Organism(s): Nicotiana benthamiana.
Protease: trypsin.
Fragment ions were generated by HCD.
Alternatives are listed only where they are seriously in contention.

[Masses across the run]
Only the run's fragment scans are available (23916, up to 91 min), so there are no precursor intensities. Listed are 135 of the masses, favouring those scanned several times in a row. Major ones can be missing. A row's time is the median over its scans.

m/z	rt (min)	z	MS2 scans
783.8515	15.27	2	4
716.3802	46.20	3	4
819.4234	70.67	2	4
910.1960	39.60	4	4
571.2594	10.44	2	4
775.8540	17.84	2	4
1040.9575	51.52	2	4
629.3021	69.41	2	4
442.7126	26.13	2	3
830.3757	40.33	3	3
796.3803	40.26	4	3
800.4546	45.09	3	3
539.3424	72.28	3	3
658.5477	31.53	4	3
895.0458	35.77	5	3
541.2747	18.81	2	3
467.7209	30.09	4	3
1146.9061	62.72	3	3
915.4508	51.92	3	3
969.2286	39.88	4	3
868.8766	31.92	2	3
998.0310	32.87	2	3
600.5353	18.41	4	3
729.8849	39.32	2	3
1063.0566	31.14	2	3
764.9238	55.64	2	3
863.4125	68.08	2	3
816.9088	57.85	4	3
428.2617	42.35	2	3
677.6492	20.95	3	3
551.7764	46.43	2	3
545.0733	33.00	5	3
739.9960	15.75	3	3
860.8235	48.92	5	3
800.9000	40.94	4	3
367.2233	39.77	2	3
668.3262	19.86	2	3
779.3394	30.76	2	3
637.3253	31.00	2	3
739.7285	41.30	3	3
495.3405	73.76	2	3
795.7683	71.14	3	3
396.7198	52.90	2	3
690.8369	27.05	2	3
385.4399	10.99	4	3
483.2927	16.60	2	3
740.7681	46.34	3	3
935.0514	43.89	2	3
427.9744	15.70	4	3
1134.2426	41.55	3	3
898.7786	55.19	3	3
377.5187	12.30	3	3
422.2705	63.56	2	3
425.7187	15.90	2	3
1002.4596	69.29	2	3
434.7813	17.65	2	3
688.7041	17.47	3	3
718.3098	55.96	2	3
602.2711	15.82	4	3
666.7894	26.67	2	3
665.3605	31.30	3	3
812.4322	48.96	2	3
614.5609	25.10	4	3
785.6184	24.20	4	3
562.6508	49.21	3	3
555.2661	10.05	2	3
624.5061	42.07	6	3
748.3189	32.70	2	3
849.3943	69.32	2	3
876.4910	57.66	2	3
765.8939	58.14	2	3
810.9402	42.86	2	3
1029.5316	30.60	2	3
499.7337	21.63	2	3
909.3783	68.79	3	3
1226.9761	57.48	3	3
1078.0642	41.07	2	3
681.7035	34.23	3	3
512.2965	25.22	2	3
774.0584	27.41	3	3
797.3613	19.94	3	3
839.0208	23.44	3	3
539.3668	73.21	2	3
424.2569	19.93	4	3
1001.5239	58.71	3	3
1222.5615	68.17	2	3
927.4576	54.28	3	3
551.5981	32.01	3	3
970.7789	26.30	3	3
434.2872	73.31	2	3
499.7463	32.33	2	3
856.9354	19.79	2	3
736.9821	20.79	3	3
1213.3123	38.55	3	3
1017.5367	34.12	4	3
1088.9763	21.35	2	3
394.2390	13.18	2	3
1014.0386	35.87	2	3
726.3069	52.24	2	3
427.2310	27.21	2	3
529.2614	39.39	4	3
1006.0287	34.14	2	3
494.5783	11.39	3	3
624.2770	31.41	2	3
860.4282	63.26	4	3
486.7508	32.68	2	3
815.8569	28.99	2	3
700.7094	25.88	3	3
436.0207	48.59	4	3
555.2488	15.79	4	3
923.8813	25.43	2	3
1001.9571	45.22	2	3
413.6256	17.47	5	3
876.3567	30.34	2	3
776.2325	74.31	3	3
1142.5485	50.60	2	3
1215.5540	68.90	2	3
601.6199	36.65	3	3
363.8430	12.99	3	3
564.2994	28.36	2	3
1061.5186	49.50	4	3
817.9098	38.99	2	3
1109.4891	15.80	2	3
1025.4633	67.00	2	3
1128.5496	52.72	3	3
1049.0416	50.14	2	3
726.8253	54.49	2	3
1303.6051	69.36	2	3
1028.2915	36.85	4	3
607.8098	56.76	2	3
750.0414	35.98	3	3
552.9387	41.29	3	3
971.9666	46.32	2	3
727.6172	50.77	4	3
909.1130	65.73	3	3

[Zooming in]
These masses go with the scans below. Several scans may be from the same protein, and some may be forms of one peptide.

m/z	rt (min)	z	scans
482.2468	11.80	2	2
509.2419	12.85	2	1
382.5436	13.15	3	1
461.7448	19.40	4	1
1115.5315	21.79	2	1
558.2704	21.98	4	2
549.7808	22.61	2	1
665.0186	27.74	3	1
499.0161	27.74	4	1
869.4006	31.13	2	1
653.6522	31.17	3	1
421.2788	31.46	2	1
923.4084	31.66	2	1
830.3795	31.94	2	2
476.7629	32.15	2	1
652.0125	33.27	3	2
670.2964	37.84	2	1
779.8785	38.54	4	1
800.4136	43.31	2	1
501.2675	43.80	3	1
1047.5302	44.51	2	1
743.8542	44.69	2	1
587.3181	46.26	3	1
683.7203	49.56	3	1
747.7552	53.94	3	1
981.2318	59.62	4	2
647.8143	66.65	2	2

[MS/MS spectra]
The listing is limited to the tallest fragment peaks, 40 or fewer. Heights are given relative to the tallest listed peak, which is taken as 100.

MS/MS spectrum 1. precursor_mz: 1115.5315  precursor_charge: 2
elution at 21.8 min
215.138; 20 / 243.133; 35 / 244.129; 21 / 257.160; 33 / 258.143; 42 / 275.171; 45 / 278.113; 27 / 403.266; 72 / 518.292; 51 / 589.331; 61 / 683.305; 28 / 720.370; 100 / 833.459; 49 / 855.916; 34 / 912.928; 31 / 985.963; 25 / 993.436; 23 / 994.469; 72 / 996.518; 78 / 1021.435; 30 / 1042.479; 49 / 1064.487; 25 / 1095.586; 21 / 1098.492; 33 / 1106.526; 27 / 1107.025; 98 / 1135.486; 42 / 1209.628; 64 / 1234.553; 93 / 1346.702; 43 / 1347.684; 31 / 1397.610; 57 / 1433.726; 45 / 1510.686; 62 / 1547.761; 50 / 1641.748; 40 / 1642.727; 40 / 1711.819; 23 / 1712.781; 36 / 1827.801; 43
Matched peaks: {"275.171": "y2 +QK", "403.266": "y3 +K", "518.292": "y4 +D", "589.331": "y5 +A", "720.370": "y6 +M", "833.459": "y7 +I", "996.518": "y8 +Y", "1095.586": "y9 +V", "1209.628": "y10 +N", "1433.726": "y12 +SH", "1547.761": "y13 +N", "855.916": "y14++ +Y", "994.469": "y16++ +YN", "243.133": "b2 +LE", "683.305": "b5 +YNY", "1021.435": "b8 +NSH", "1135.486": "b9 +N", "1234.553": "b10 +V", "1397.610": "b11 +Y", "1510.686": "b12 +I", "1641.748": "b13 +M", "1712.781": "b14 +A", "1827.801": "b15 +D", "1042.479": "b17++ +KQ", "257.160": "y2-H2O", "258.143": "y2-NH3", "985.963": "y16-NH3++", "215.138": "a2", "993.436": "a8", "1106.526": "precursor-H2O++", "1107.025": "precursor-NH3++", "244.129": "int DK", "278.113": "int YN"}
Assignment: LEYNYNSHNVYIMADKQK
Confidence: very strong
Other possibilities: none
Source protein: Green fluorescent protein (gfp, W6KDG8, Nicotiana benthamiana)

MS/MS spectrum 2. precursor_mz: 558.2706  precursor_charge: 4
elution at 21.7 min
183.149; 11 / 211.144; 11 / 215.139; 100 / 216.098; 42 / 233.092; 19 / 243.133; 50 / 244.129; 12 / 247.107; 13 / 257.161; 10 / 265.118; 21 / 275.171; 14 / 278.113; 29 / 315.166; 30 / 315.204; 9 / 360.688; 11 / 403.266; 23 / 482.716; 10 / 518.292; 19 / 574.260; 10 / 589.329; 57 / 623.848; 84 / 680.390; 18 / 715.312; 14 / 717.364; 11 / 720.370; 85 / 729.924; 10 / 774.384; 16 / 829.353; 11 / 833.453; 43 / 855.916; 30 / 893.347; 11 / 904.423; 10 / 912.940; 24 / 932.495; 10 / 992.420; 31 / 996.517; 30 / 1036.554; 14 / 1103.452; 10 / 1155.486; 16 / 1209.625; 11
The same neutral mass as scan 1, at another charge and at about the same time. Recurring here: scan 1's y3, y4, y5, y6, y7, y8, y10 and y14++.
Matched peaks: {"275.171": "y2 +QK", "403.266": "y3 +K", "518.292": "y4 +D", "589.329": "y5 +A", "720.370": "y6 +M", "360.688": "y6++", "833.453": "y7 +I", "996.517": "y8 +Y", "1209.625": "y10 +NV", "717.364": "y12++ +SH", "774.384": "y13++ +N", "855.916": "y14++ +Y", "912.940": "y15++ +N", "243.133": "b2 +LE", "257.161": "y2-H2O", "904.423": "y15-NH3++", "215.139": "a2", "244.129": "int DK", "278.113": "int YN", "315.166": "int ADK"}
Assignment: LEYNYNSHNVYIMADKQK
Confidence: very strong
Other possibilities: none
Source protein: Green fluorescent protein (gfp, W6KDG8, Nicotiana benthamiana)

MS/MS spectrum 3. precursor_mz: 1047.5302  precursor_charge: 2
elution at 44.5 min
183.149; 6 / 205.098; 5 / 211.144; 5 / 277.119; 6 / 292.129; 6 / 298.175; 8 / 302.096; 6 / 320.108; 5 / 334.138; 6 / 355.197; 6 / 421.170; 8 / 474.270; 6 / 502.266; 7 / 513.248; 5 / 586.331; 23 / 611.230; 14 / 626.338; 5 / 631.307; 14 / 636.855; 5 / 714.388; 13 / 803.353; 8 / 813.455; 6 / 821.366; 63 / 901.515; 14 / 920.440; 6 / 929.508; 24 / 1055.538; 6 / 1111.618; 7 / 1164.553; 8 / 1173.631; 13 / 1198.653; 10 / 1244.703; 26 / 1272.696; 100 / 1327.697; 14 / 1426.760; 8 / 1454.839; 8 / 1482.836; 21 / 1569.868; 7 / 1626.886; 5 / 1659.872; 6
Matched peaks: no ion series assigned
Assignment: DGLNLYADLLSSRLEGTEK
Confidence: weak
Other possibilities: none

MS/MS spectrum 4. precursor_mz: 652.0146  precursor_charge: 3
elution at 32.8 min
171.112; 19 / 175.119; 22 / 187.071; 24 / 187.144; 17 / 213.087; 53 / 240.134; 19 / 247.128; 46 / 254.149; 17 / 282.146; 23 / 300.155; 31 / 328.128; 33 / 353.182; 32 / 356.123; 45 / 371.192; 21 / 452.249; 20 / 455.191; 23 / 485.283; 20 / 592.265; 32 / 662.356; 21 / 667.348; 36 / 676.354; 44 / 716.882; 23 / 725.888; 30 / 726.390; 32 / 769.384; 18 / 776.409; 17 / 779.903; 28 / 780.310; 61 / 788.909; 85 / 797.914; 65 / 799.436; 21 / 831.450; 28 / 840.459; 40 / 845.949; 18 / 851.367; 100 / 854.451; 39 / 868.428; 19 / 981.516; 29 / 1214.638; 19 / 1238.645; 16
Matched peaks: {"247.128": "y2 +LD", "187.071": "b2 +EG", "300.155": "b3 +I", "371.192": "b4 +A", "1214.638": "b11", "676.354": "b12++ +H", "725.888": "b13++ +V", "797.914": "b15++ +SG", "282.146": "b3-H2O", "353.182": "b4-H2O", "452.249": "b5-H2O", "667.348": "b12-H2O++", "716.882": "b13-H2O++", "788.909": "b15-H2O++", "845.949": "b16-NH3++", "171.112": "int GI", "726.390": "b13++ isotope"}
Assignment: EGIAVEKPIYNHVSGLLD
Confidence: very strong
Other possibilities: none
Source protein: Phosphoribulokinase (LOC104236540, A0A1U7XQM8, Nicotiana sylvestris)

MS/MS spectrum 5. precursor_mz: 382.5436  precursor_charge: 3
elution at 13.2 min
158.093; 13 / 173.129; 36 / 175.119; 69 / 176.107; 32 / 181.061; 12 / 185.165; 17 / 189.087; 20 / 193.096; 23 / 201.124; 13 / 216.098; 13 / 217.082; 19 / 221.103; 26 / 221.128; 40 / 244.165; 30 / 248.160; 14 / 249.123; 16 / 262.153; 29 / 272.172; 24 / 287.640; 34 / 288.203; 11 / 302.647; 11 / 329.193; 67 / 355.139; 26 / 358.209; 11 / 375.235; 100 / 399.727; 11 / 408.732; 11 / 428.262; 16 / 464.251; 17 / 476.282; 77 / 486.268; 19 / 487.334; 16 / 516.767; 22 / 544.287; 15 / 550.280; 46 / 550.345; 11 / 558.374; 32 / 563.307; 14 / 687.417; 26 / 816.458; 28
Matched peaks: {"175.119": "y1 +R", "288.203": "y2 +L", "487.334": "y4 +AK", "558.374": "y5 +A", "687.417": "y6 +E", "816.458": "y7 +E", "408.732": "y7++", "516.767": "y9++ +SE", "201.124": "b2 +LS", "158.093": "y1-NH3", "399.727": "y7-H2O++", "464.251": "y8-H2O++", "173.129": "a2"}
Assignment: LSEEEAAKLR
Confidence: very strong
Other possibilities: none
Source protein: Acyl-coenzyme A oxidase (LOC104233747, A0A1U7X3Q7, Nicotiana sylvestris)

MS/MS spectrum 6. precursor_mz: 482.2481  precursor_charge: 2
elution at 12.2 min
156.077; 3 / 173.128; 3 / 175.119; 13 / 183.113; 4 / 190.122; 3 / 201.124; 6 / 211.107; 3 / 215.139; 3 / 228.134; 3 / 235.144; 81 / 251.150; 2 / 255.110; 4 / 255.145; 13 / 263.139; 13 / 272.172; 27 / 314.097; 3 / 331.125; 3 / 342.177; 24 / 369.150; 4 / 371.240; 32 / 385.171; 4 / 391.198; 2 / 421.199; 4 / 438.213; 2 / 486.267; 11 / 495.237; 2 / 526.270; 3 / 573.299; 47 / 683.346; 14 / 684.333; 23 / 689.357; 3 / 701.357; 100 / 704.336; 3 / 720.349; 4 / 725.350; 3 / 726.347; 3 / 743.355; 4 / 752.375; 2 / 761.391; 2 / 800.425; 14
Matched peaks: {"175.119": "y1 +R", "272.172": "y2 +P", "371.240": "y3 +V", "486.267": "y4 +D", "573.299": "y5 +S", "701.357": "y6 +Q", "800.425": "y7 +V", "263.139": "b2 +YV", "391.198": "b3 +Q", "255.145": "y2-NH3", "683.346": "y6-H2O", "684.333": "y6-NH3", "342.177": "y6-H2O++", "235.144": "a2", "228.134": "int VQ", "331.125": "int QSD"}
Assignment: YVQSDVPR
Confidence: very strong
Other possibilities: none
Source protein: Acyl-coenzyme A oxidase (LOC104233747, A0A1U7X3Q7, Nicotiana sylvestris)

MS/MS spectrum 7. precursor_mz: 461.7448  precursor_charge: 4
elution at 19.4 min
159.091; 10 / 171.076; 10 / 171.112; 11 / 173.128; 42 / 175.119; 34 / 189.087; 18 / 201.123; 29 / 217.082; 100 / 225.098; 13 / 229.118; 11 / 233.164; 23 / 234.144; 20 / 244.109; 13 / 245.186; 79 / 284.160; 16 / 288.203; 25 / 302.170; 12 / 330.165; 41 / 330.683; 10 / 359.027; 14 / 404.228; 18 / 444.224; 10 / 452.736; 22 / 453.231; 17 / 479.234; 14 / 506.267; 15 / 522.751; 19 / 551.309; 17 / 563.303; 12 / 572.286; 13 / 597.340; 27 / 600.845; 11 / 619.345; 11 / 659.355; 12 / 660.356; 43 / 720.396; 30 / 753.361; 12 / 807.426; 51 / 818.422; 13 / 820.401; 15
Matched peaks: {"234.144": "y2 +SK", "563.303": "y5 +SLE", "820.401": "y7 +QE", "479.234": "y8++ +H", "522.751": "y9++ +S", "572.286": "y10++ +V", "404.228": "b4"}
Assignment: AGKFPSLVSHQESLESK
Confidence: strong
Other possibilities: none
Source protein: Ribosomal protein (LOC104250182, A0A1U7YSZ6, Nicotiana sylvestris)

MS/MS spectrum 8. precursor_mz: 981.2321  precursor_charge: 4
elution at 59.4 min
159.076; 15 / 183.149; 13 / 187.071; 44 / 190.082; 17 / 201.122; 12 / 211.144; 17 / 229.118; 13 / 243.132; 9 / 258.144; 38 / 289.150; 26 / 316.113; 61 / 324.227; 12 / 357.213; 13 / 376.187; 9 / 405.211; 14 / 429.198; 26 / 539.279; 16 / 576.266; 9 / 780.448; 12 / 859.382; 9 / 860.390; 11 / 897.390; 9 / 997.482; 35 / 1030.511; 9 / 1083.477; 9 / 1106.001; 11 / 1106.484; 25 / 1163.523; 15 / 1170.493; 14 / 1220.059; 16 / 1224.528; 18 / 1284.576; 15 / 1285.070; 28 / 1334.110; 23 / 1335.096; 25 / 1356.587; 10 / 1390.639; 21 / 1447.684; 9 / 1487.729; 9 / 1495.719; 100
Matched peaks: {"539.279": "y5", "897.390": "y9", "1170.493": "y12 +SGE", "1356.587": "y14 +SV", "1106.001": "y22++", "1163.523": "y23++ +D", "1220.059": "y24++ +L", "1284.576": "y25++ +E", "1334.110": "y26++ +V", "1390.639": "y27++ +L", "1495.719": "y29++ +PI", "997.482": "y29+++", "1030.511": "y30+++ +V", "187.071": "b2 +GE", "316.113": "b3 +E", "429.198": "b4 +L", "576.266": "b5 +F", "159.076": "a2", "183.149": "int PI-CO", "201.122": "int VE-CO", "211.144": "int PI", "229.118": "int VE", "243.132": "int EL", "258.144": "int TGV", "324.227": "int PIL", "357.213": "int TGVV", "405.211": "int FTGV", "1285.070": "y25++ isotope"}
Assignment: GEELFTGVVPILVELDGDVNGHKFSVSGEGEGDATYGK
Confidence: strong
Other possibilities: none
Source protein: Green fluorescent protein (gfp, W6KDG8, Nicotiana benthamiana)

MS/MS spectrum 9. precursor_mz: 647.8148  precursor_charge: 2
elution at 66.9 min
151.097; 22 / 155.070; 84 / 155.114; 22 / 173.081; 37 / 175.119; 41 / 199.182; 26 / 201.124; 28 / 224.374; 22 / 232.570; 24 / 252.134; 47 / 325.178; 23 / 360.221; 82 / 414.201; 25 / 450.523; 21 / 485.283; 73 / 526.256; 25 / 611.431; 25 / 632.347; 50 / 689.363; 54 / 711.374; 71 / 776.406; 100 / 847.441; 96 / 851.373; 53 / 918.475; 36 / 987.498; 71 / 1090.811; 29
Matched peaks: no ion series assigned
Assignment: not identified

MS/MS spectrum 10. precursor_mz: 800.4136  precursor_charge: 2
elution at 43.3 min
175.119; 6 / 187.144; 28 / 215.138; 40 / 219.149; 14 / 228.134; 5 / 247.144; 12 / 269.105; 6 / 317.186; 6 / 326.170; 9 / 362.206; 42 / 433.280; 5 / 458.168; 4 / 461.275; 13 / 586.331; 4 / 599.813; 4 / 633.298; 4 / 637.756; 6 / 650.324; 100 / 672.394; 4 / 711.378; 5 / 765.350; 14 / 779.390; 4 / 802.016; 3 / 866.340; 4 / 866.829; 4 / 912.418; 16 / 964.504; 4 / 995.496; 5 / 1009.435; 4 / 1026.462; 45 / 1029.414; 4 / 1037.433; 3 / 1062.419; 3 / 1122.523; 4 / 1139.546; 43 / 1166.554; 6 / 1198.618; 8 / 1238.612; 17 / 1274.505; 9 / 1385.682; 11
Matched peaks: {"175.119": "y1 +R", "650.324": "y5", "765.350": "y6 +D", "912.418": "y7 +F", "1026.462": "y8 +N", "1139.546": "y9 +I", "1238.612": "y10 +V", "1385.682": "y11 +F", "215.138": "b2 +TL", "362.206": "b3 +F", "461.275": "b4 +V", "633.298": "y5-NH3", "1009.435": "y8-NH3", "1122.523": "y9-NH3", "187.144": "a2", "433.280": "a4", "219.149": "int FV-CO", "228.134": "int IN", "247.144": "int FV"}
Assignment: TLFVINFDPYNTR
Confidence: very strong
Other possibilities: none
Source protein: Serine/arginine-rich splicing factor RS31-like isoform X1 (LOC104243504, A0A1U7YCM9, Nicotiana sylvestris)

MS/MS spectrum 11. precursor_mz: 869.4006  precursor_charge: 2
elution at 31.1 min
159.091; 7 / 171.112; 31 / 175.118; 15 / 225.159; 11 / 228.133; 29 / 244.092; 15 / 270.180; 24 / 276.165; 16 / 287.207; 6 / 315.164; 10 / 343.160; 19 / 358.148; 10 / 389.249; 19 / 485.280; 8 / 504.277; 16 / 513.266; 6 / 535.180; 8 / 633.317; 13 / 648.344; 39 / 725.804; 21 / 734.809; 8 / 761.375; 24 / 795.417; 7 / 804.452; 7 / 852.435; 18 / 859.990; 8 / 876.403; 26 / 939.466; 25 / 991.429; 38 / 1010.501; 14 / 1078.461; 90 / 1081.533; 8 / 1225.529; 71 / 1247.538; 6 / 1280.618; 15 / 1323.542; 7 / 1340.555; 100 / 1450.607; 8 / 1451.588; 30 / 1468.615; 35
Matched peaks: {"175.118": "y1 +R", "276.165": "y2 +T", "389.249": "y3 +I", "504.277": "y4 +D", "633.317": "y5 +Q[Deamidated]", "761.375": "y6 +Q", "876.403": "y7 +D", "991.429": "y8 +D", "1078.461": "y9 +S", "1225.529": "y10 +F", "1340.555": "y11 +D", "1468.615": "y12 +Q", "734.809": "y12++", "171.112": "b2 +GL", "270.180": "b3 +V", "513.266": "b5 +QD", "1450.607": "y12-H2O", "1451.588": "y12-NH3", "725.804": "y12-H2O++", "228.133": "int VQ", "244.092": "int QD", "343.160": "int VQD"}
Assignment: GLVQDFSDDQQ[Deamidated]DITR
Confidence: strong
Other possibilities: none
Source protein: Ribulose bisphosphate carboxylase/oxygenase activase 1, chloroplastic (Q40460, Nicotiana tabacum)

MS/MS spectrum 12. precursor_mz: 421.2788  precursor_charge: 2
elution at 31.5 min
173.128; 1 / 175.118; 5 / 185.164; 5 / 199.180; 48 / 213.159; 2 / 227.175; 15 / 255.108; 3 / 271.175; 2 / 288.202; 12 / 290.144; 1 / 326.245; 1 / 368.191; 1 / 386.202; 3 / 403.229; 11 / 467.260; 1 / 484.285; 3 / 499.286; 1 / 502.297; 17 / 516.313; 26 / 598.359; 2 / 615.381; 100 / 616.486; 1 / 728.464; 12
Matched peaks: {"175.118": "y1 +R", "288.202": "y2 +L", "516.313": "y4 +EV", "615.381": "y5 +V", "728.464": "y6 +I", "227.175": "b2 +LI", "326.245": "b3 +V", "271.175": "y2-NH3", "499.286": "y4-NH3", "598.359": "y5-NH3", "199.180": "a2", "185.164": "int IV-CO", "213.159": "int IV"}
Assignment: LIVEVLR
Confidence: very weak
Other possibilities: ILVEVIR (very weak); LLVEVLR (very weak)
These differ only by I and L, which have the same mass.
Source protein: RING-type E3 ubiquitin transferase (LOC104212979, A0A1U7VEA5, Nicotiana sylvestris), if the peptide is right

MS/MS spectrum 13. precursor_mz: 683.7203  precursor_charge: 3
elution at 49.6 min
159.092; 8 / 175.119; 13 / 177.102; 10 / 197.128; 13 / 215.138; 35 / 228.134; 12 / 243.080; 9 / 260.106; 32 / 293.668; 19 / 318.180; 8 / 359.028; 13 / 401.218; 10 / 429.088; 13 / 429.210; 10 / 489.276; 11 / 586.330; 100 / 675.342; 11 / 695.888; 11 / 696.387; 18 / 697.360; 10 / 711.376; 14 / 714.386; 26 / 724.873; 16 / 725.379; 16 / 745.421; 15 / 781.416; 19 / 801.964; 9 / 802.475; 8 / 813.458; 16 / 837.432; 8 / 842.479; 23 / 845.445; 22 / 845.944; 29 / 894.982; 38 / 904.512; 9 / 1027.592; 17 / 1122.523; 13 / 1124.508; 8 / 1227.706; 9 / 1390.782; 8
Matched peaks: {"745.421": "y6", "842.479": "y7 +P", "1027.592": "y9 +GK", "1227.706": "y11 +SI", "695.888": "y12++ +Y", "801.964": "y14++ +IV", "429.210": "b4-H2O", "215.138": "a2", "318.180": "int IGF", "159.092": "W immonium", "696.387": "y12++ isotope"}
Assignment: EIGFIVYSIGKPLDAWLK
Confidence: strong
Other possibilities: none
Source protein: UDP-glucose 6-dehydrogenase (LOC104210395, A0A1U7V771, Nicotiana sylvestris)

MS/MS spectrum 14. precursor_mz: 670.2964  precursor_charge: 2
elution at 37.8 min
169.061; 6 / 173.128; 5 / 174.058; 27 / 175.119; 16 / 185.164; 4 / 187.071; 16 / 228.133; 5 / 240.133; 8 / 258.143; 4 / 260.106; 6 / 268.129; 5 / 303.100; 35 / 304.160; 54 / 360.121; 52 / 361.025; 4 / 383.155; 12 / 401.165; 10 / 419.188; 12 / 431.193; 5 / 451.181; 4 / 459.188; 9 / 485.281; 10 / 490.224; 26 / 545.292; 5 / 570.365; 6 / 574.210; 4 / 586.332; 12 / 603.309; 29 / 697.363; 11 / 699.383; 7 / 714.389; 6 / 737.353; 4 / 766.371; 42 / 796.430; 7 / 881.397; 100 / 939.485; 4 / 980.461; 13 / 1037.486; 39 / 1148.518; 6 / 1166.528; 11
Matched peaks: {"175.119": "y1 +R", "304.160": "y2 +E", "419.188": "y3 +D", "490.224": "y4 +A", "603.309": "y5 +L", "766.371": "y6 +Y", "881.397": "y7 +D", "980.461": "y8 +V", "1037.486": "y9 +G", "1166.528": "y10 +E", "174.058": "b1 +[Acetyl]-M", "303.100": "b2 +E", "360.121": "b3 +G", "459.188": "b4 +V", "574.210": "b5 +D", "1148.518": "y10-H2O", "431.193": "a4", "169.061": "int EG-H2O", "187.071": "int EG", "401.165": "int EGVD"}
Assignment: [Acetyl]-MEGVDYLADER
Confidence: very strong
Other possibilities: none
Source protein: Acyl-coenzyme A oxidase (LOC104233747, A0A1U7X3Q7, Nicotiana sylvestris)

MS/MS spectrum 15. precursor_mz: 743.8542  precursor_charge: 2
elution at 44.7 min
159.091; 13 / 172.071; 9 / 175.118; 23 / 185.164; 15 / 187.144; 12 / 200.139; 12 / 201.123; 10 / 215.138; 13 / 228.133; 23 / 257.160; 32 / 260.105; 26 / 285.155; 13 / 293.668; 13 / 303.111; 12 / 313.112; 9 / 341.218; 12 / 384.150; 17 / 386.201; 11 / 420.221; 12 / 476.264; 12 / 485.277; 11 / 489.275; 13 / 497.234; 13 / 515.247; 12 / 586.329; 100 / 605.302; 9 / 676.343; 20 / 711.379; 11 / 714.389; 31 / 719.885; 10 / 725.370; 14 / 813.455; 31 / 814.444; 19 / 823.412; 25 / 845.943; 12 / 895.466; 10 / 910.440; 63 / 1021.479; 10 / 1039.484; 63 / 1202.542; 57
Matched peaks: {"175.118": "y1 +R", "476.264": "y4 +LMG", "605.302": "y5 +E", "676.343": "y6 +A", "823.412": "y7 +F", "910.440": "y8 +S", "1039.484": "y9 +E", "1202.542": "y10 +Y", "172.071": "b3 +GGG", "285.155": "b4 +L", "1021.479": "y9-H2O", "257.160": "a4", "228.133": "int GGL"}
Assignment: GGGLYESFAELMGR
Confidence: very strong
Other possibilities: none
Source protein: Pyruvate dehydrogenase E1 component subunit alpha (LOC104215850, A0A1U7V7G6, Nicotiana sylvestris)

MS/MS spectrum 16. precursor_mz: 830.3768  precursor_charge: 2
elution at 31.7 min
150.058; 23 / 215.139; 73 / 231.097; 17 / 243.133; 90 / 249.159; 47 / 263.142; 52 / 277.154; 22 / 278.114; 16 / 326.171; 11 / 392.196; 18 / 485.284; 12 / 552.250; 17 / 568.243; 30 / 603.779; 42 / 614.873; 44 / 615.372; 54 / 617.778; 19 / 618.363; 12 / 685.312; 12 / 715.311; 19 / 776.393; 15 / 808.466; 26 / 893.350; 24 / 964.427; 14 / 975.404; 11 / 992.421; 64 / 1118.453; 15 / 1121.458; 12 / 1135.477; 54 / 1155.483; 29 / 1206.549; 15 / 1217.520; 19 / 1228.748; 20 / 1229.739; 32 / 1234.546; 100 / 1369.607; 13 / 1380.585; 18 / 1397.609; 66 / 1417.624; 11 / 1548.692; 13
Relative to scan 1, the neutral mass is about 570.31 Da lighter. Recurring here: scan 1's b2, b9, b10 and b11. Shifted by that mass: that scan's y6 to 150.058 (y1 here).
Matched peaks: {"150.058": "y1 +M", "263.142": "y2 +I", "1417.624": "y11", "243.133": "b2 +LE", "1135.477": "b9", "568.243": "b9++", "1234.546": "b10 +V", "617.778": "b10++", "1397.609": "b11 +Y", "1118.453": "b9-NH3", "1217.520": "b10-NH3", "1380.585": "b11-NH3", "215.139": "a2", "1206.549": "a10", "1369.607": "a11", "249.159": "int YI-CO", "277.154": "int YI", "278.114": "int YN"}
Assignment: LEYNYNSHNVYIM
Confidence: strong
Other possibilities: none
Source protein: Green fluorescent protein (gfp, W6KDG8, Nicotiana benthamiana)

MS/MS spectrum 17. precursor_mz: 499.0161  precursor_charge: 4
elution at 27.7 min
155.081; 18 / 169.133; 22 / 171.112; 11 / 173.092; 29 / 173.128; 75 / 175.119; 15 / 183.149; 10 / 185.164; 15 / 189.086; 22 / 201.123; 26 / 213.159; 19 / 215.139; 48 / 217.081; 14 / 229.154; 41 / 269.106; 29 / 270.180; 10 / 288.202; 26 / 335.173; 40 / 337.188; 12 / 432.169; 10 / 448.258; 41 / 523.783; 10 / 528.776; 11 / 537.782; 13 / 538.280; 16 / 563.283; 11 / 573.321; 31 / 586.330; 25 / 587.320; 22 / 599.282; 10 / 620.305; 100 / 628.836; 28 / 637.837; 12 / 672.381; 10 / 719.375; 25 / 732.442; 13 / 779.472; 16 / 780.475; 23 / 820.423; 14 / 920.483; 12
Matched peaks: {"335.173": "y3 +GMK", "448.258": "y4 +I", "563.283": "y5 +D", "620.305": "y6 +G", "719.375": "y7 +V", "820.423": "y8 +T", "201.123": "b2 +SL", "920.483": "b8", "537.782": "b10++ +PG", "587.320": "b11++ +V", "637.837": "b12++ +T", "528.776": "b10-H2O++", "628.836": "b12-H2O++", "173.128": "a2", "155.081": "int PG", "171.112": "int IG", "538.280": "b10++ isotope"}
Assignment: SLEDHKPLPGVTVGDIGMK
Confidence: very strong
Other possibilities: none
Source protein: Acyl-coenzyme A oxidase (LOC104233747, A0A1U7X3Q7, Nicotiana sylvestris)

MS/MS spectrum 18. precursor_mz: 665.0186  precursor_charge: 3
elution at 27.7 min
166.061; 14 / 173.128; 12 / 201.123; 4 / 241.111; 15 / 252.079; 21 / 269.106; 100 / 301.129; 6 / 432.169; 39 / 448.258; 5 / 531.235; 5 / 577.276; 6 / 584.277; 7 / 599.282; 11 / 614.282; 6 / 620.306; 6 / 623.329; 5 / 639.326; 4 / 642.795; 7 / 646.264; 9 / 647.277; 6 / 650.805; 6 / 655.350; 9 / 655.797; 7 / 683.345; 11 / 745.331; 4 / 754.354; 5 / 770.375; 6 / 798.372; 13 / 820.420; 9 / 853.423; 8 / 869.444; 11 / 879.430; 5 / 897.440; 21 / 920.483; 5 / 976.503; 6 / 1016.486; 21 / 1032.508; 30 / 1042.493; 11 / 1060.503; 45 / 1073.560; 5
Same neutral mass as scan 17, in a different charge state and at about the same time. Shared peaks include that scan's b2, b8, y4, y6 and y8.
Matched peaks: {"448.258": "y4", "620.306": "y6 +GD", "820.420": "y8 +TV", "976.503": "y10 +GV", "1073.560": "y11 +P", "201.123": "b2 +SL", "920.483": "b8", "173.128": "a2"}
Assignment: SLEDHKPLPGVTVGDIGMK
Confidence: strong
Other possibilities: none
Source protein: Acyl-coenzyme A oxidase (LOC104233747, A0A1U7X3Q7, Nicotiana sylvestris)

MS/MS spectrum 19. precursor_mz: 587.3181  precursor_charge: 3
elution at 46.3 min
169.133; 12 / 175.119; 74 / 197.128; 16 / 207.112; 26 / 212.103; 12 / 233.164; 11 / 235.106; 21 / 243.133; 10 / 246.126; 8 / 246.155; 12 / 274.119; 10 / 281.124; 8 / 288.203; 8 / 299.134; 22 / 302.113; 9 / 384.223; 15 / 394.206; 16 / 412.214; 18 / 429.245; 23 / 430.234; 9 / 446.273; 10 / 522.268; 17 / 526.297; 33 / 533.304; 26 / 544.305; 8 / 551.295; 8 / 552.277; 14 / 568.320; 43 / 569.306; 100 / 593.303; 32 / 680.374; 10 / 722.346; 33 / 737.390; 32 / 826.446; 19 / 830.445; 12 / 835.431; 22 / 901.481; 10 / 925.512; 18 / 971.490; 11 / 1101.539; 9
Matched peaks: {"175.119": "y1 +R", "246.155": "y2 +A", "522.268": "y4 +FE", "593.303": "y5 +A", "835.431": "y7 +VE[Methyl]", "302.113": "b2 +DW", "826.446": "b7", "925.512": "b8 +V", "274.119": "a2"}
Assignment: DWLKPSVVVE[Methyl]AFEAR
Confidence: very weak
Other possibilities: none
Source protein: Acyl-coenzyme A oxidase (LOC104233747, A0A1U7X3Q7, Nicotiana sylvestris), if the peptide is right

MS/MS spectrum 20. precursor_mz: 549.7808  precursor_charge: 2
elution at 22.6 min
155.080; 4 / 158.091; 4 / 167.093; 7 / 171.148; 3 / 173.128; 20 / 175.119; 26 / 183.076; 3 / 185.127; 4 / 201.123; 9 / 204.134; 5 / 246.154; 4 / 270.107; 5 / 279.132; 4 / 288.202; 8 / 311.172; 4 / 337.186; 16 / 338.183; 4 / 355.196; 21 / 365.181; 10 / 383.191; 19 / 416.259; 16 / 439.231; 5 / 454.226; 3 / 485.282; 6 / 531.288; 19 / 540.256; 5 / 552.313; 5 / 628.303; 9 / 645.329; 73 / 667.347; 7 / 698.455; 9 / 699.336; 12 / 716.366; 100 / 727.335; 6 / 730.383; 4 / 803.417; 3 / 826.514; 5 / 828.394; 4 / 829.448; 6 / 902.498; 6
Matched peaks: {"175.119": "y1 +R", "288.202": "y2 +L", "416.259": "y3 +Q", "531.288": "y4 +D", "645.329": "y5 +N", "716.366": "y6 +A", "829.448": "y7 +L", "183.076": "b2 +[Gln->pyro-Glu]-QA", "270.107": "b3 +S", "383.191": "b4 +L", "454.226": "b5 +A", "158.091": "y1-NH3", "628.303": "y5-NH3", "699.336": "y6-NH3", "365.181": "b4-H2O", "155.080": "a2", "355.196": "a4", "173.128": "int SL-CO", "185.127": "int LA", "201.123": "int SL"}
Assignment: [Gln->pyro-Glu]-QASLANDQLR
Confidence: very strong
Other possibilities: none
Source protein: Acyl-coenzyme A oxidase (LOC104233747, A0A1U7X3Q7, Nicotiana sylvestris)

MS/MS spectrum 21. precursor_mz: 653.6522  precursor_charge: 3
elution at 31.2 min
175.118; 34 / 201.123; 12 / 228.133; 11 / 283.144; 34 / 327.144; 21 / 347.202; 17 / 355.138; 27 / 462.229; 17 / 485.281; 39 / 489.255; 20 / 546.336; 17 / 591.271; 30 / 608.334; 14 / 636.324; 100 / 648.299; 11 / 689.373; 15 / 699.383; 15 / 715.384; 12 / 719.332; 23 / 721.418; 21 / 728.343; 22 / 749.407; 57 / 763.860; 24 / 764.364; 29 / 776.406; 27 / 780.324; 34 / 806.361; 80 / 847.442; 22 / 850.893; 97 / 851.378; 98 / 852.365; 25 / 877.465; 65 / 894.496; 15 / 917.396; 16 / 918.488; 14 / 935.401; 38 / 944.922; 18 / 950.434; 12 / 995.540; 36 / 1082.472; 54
Matched peaks: {"175.118": "y1 +R", "347.202": "y3 +AT", "462.229": "y4 +D", "591.271": "y5 +E", "719.332": "y6 +Q", "806.361": "y7 +S", "935.401": "y8 +E", "1082.472": "y9 +F", "489.255": "b4", "636.324": "b5 +F", "749.407": "b6 +I", "877.465": "b7 +Q", "917.396": "y8-H2O"}
Assignment: RNFAFIQFESQEDATR
Confidence: very strong
Other possibilities: none
Source protein: Serine/arginine-rich splicing factor RS31-like isoform X1 (LOC104243504, A0A1U7YCM9, Nicotiana sylvestris)

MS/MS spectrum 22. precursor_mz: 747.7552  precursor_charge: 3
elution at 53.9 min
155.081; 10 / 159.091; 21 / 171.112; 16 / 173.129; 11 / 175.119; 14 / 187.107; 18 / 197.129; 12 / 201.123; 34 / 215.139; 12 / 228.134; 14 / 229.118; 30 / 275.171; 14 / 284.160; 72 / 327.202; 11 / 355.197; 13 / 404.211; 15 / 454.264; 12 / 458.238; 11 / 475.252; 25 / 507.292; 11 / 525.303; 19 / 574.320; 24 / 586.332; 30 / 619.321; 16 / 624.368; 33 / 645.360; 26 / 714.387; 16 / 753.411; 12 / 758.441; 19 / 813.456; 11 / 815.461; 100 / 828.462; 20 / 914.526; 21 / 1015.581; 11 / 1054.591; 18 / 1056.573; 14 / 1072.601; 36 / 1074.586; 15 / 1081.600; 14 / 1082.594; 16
Matched peaks: {"275.171": "y3 +GAK", "404.211": "y4 +E", "475.252": "y5 +A", "574.320": "y6 +V", "645.360": "y7 +A", "758.441": "y8 +L", "815.461": "y9 +G", "914.526": "y10 +V", "1015.581": "y11 +T", "1072.601": "y12 +G", "229.118": "b2 +VE", "753.411": "b8", "1056.573": "b11 +VFG", "1054.591": "y12-H2O", "201.123": "a2", "155.081": "int PG", "171.112": "int VA", "228.134": "int GLG", "355.197": "int PGSI", "454.264": "int PGSIV", "525.303": "int PGSIVA"}
Assignment: VEPGSIVAVFGLGTVGLAVAEGAK
Confidence: very strong
Other possibilities: none
Source protein: S-(hydroxymethyl)glutathione dehydrogenase (LOC104239734, A0A1U7Y0I8, Nicotiana sylvestris)

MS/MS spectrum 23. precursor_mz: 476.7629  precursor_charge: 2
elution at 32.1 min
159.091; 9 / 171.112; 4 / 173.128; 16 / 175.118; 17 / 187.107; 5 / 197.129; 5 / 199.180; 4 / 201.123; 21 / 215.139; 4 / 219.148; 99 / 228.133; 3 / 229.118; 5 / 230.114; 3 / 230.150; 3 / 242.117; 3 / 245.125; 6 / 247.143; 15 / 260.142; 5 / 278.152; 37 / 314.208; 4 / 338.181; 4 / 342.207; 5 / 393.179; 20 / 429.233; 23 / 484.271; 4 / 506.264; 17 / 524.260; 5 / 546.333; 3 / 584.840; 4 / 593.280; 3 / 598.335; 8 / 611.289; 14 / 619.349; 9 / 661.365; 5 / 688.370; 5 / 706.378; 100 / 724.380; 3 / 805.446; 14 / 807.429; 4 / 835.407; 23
Matched peaks: {"278.152": "y2 +MK", "393.179": "y3 +D", "506.264": "y4 +L", "619.349": "y5 +L", "706.378": "y6 +S", "805.446": "y7 +V", "247.143": "b2 +FV", "260.142": "y2-H2O", "245.125": "y4-NH3++", "688.370": "y6-H2O", "219.148": "a2", "173.128": "int SL-CO", "187.107": "int VS", "201.123": "int SL", "229.118": "int LD", "314.208": "int SLL", "429.233": "int SLLD"}
Assignment: FVSLLDMK
Confidence: very strong
Other possibilities: none
Source protein: Selenoprotein H-like (LOC104218180, A0A1U7VX18, Nicotiana sylvestris)

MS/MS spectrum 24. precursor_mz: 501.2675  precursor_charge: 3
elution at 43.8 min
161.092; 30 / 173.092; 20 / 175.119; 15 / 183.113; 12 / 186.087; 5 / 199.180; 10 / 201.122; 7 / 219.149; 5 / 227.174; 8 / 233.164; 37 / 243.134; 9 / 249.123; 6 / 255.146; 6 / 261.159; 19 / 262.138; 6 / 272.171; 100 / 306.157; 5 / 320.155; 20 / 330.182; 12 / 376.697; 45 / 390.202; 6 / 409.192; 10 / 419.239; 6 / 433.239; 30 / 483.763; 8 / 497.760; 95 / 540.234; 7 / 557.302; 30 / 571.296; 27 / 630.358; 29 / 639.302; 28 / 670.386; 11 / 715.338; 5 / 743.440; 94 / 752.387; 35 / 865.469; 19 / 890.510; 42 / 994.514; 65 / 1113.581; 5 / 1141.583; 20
Matched peaks: {"161.092": "y2 +AA", "262.138": "y3 +T", "409.192": "b3 +RDH", "540.234": "b4 +M", "639.302": "b5 +V", "320.155": "b5++", "752.387": "b6 +L", "376.697": "b6++", "865.469": "b7 +L", "433.239": "b7++", "994.514": "b8 +E", "497.760": "b8++", "1141.583": "b9 +F", "571.296": "b9++", "1113.581": "a9", "173.092": "int TA", "183.113": "int VT-H2O", "199.180": "int LL-CO", "201.122": "int VT", "227.174": "int LL", "243.134": "int LE", "390.202": "int LEF"}
Assignment: RDHMVLLEFVTAA
Confidence: very strong
Other possibilities: none
Source protein: Green fluorescent protein (gfp, W6KDG8, Nicotiana benthamiana)

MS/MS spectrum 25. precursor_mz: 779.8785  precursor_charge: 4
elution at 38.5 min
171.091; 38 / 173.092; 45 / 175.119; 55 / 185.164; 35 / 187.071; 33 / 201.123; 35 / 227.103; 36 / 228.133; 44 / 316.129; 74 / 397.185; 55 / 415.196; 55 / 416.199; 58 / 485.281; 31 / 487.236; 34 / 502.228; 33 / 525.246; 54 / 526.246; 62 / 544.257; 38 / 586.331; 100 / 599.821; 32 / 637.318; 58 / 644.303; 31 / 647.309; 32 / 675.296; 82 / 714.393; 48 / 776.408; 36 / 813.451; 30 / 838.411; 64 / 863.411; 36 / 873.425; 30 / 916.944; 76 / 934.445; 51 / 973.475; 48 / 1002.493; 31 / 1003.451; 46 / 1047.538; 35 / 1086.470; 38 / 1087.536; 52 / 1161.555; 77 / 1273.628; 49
Matched peaks: {"175.119": "y1 +R", "873.425": "y16++", "916.944": "y17++ +S", "973.475": "y18++ +I", "1087.536": "y20++ +DI", "173.092": "b2 +TA", "502.228": "y5-NH3"}
Assignment: TAGEEVQEVDIISAIEFDKTGDHLATGDR
Confidence: weak
Other possibilities: none
Source protein: Serine/threonine-protein phosphatase 2A 55 kDa regulatory subunit B (LOC104226436, A0A1U7W9R0, Nicotiana sylvestris), if the peptide is right

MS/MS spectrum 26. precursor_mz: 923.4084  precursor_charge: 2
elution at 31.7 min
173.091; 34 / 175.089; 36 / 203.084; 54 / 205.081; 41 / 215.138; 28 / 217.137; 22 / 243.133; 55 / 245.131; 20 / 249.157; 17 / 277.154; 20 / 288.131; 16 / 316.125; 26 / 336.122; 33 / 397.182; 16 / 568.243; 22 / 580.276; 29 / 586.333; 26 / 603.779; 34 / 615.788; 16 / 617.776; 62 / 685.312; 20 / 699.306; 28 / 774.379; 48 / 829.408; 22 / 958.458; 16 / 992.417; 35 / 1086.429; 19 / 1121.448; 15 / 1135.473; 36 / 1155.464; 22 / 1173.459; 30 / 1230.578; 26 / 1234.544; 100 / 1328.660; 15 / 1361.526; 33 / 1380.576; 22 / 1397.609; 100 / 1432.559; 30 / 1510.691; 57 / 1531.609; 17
Relative to scan 16, this peptide measures about 186.06 Da heavier. Recurring here: scan 16's b2, b9, b9++, b10, b10++ and b11. Moved by the same mass: scan 16's y1 to 336.122 (y3 here).
Matched peaks: {"205.081": "y2 +AD", "336.122": "y3 +M", "243.133": "b2 +LE", "1135.473": "b9", "568.243": "b9++", "1234.544": "b10 +V", "617.776": "b10++", "1397.609": "b11 +Y", "699.306": "b11++", "1510.691": "b12 +I", "1380.576": "b11-NH3", "215.138": "a2", "175.089": "int MA-CO", "203.084": "int MA", "217.137": "int IM-CO", "245.131": "int IM", "249.157": "int YI-CO", "277.154": "int YI"}
Assignment: LEYNYNSHNVYIMAD
Confidence: strong
Other possibilities: none
Source protein: Green fluorescent protein (gfp, W6KDG8, Nicotiana benthamiana)

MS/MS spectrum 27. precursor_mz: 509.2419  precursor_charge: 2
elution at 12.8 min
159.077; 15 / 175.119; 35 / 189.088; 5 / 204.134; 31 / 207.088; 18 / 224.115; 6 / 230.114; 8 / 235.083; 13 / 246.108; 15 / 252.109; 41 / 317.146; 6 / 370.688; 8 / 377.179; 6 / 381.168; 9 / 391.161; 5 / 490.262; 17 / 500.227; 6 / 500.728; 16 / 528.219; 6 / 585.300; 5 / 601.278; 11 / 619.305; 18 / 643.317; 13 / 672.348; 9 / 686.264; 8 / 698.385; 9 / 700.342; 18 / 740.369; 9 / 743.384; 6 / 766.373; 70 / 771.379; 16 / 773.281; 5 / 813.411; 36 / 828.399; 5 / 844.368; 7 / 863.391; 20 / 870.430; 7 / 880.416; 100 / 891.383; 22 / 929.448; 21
Matched peaks: {"175.119": "y1 +R", "377.179": "y3 +SD", "490.262": "y4 +L", "619.305": "y5 +E", "766.373": "y6 +F", "880.416": "y7 +N", "252.109": "b2 +HN", "528.219": "b4 +FE", "863.391": "y7-NH3", "235.083": "b2-NH3", "381.168": "b3-H2O", "224.115": "a2", "500.227": "a4", "500.728": "precursor-NH3++", "391.161": "int NFE"}
Assignment: HNFELSDR
Confidence: very strong
Other possibilities: none
Source protein: a variant or close relative of Acyl-coenzyme A oxidase (LOC104233747, A0A1U7X3Q7, Nicotiana sylvestris)
Apparently also in the isolation window: DAIREIDGK (2+), giving y2 204.134, b5 585.300, b6 698.385, b7 813.411, b8 870.430

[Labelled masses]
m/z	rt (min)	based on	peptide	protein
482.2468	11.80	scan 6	YVQSDVPR	Acyl-coenzyme A oxidase (A0A1U7X3Q7)
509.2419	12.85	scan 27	HNFELSDR	a variant or close relative of Acyl-coenzyme A oxidase (A0A1U7X3Q7)
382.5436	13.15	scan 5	LSEEEAAKLR	Acyl-coenzyme A oxidase (A0A1U7X3Q7)
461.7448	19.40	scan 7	AGKFPSLVSHQESLESK	Ribosomal protein (A0A1U7YSZ6)
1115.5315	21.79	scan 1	LEYNYNSHNVYIMADKQK	gfp
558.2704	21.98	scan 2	LEYNYNSHNVYIMADKQK	gfp
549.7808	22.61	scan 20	[Gln->pyro-Glu]-QASLANDQLR	Acyl-coenzyme A oxidase (A0A1U7X3Q7)
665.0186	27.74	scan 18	SLEDHKPLPGVTVGDIGMK	Acyl-coenzyme A oxidase (A0A1U7X3Q7)
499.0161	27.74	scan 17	SLEDHKPLPGVTVGDIGMK	Acyl-coenzyme A oxidase (A0A1U7X3Q7)
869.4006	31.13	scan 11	GLVQDFSDDQQ[Deamidated]DITR	Ribulose bisphosphate carboxylase/oxygenase activase 1, chloroplastic (Q40460)
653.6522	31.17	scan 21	RNFAFIQFESQEDATR	Serine/arginine-rich splicing factor RS31-like isoform X1 (A0A1U7YCM9)
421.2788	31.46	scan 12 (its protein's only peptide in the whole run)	LIVEVLR (only a guess)	RING-type E3 ubiquitin transferase (A0A1U7VEA5), if the peptide is right (rests on one peptide)
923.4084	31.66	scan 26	LEYNYNSHNVYIMAD	gfp
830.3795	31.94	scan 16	LEYNYNSHNVYIM	gfp
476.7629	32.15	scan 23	FVSLLDMK	Selenoprotein H-like (A0A1U7VX18)
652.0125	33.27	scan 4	EGIAVEKPIYNHVSGLLD	Phosphoribulokinase (A0A1U7XQM8)
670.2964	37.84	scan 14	[Acetyl]-MEGVDYLADER	Acyl-coenzyme A oxidase (A0A1U7X3Q7)
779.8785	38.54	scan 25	TAGEEVQEVDIISAIEFDKTGDHLATGDR (uncertain)	Serine/threonine-protein phosphatase 2A 55 kDa regulatory subunit B (A0A1U7W9R0), if the peptide is right
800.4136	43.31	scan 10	TLFVINFDPYNTR	Serine/arginine-rich splicing factor RS31-like isoform X1 (A0A1U7YCM9)
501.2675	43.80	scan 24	RDHMVLLEFVTAA	gfp
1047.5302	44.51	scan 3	DGLNLYADLLSSRLEGTEK (uncertain)	-
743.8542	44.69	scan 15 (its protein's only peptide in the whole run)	GGGLYESFAELMGR	Pyruvate dehydrogenase E1 component subunit alpha (A0A1U7V7G6) (rests on one peptide)
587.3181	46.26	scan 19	DWLKPSVVVE[Methyl]AFEAR (only a guess)	Acyl-coenzyme A oxidase (A0A1U7X3Q7), if the peptide is right
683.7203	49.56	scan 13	EIGFIVYSIGKPLDAWLK	UDP-glucose 6-dehydrogenase (A0A1U7V771)
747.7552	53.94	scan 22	VEPGSIVAVFGLGTVGLAVAEGAK	S-(hydroxymethyl)glutathione dehydrogenase (A0A1U7Y0I8)
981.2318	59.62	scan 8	GEELFTGVVPILVELDGDVNGHKFSVSGEGEGDATYGK	gfp
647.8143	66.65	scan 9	not assigned	-

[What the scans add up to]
- Scans 1, 2, 8, 16, 24 and 26: 5 peptides of Green fluorescent protein (gfp, W6KDG8, Nicotiana benthamiana). These scans cover residues 4-41, 141-158 and 215-227 of its 238 residues.
- Scans 5, 6, 14, 17, 18, 20 and 27: 6 peptides of Acyl-coenzyme A oxidase (LOC104233747, A0A1U7X3Q7, Nicotiana sylvestris) or of its close relatives. Scan 19 may belong here too.
- Scans 10 and 21: 2 peptides of Serine/arginine-rich splicing factor RS31-like isoform X1 (LOC104243504, A0A1U7YCM9, Nicotiana sylvestris). These scans cover residues 94-106 and 127-142 of its 374 residues.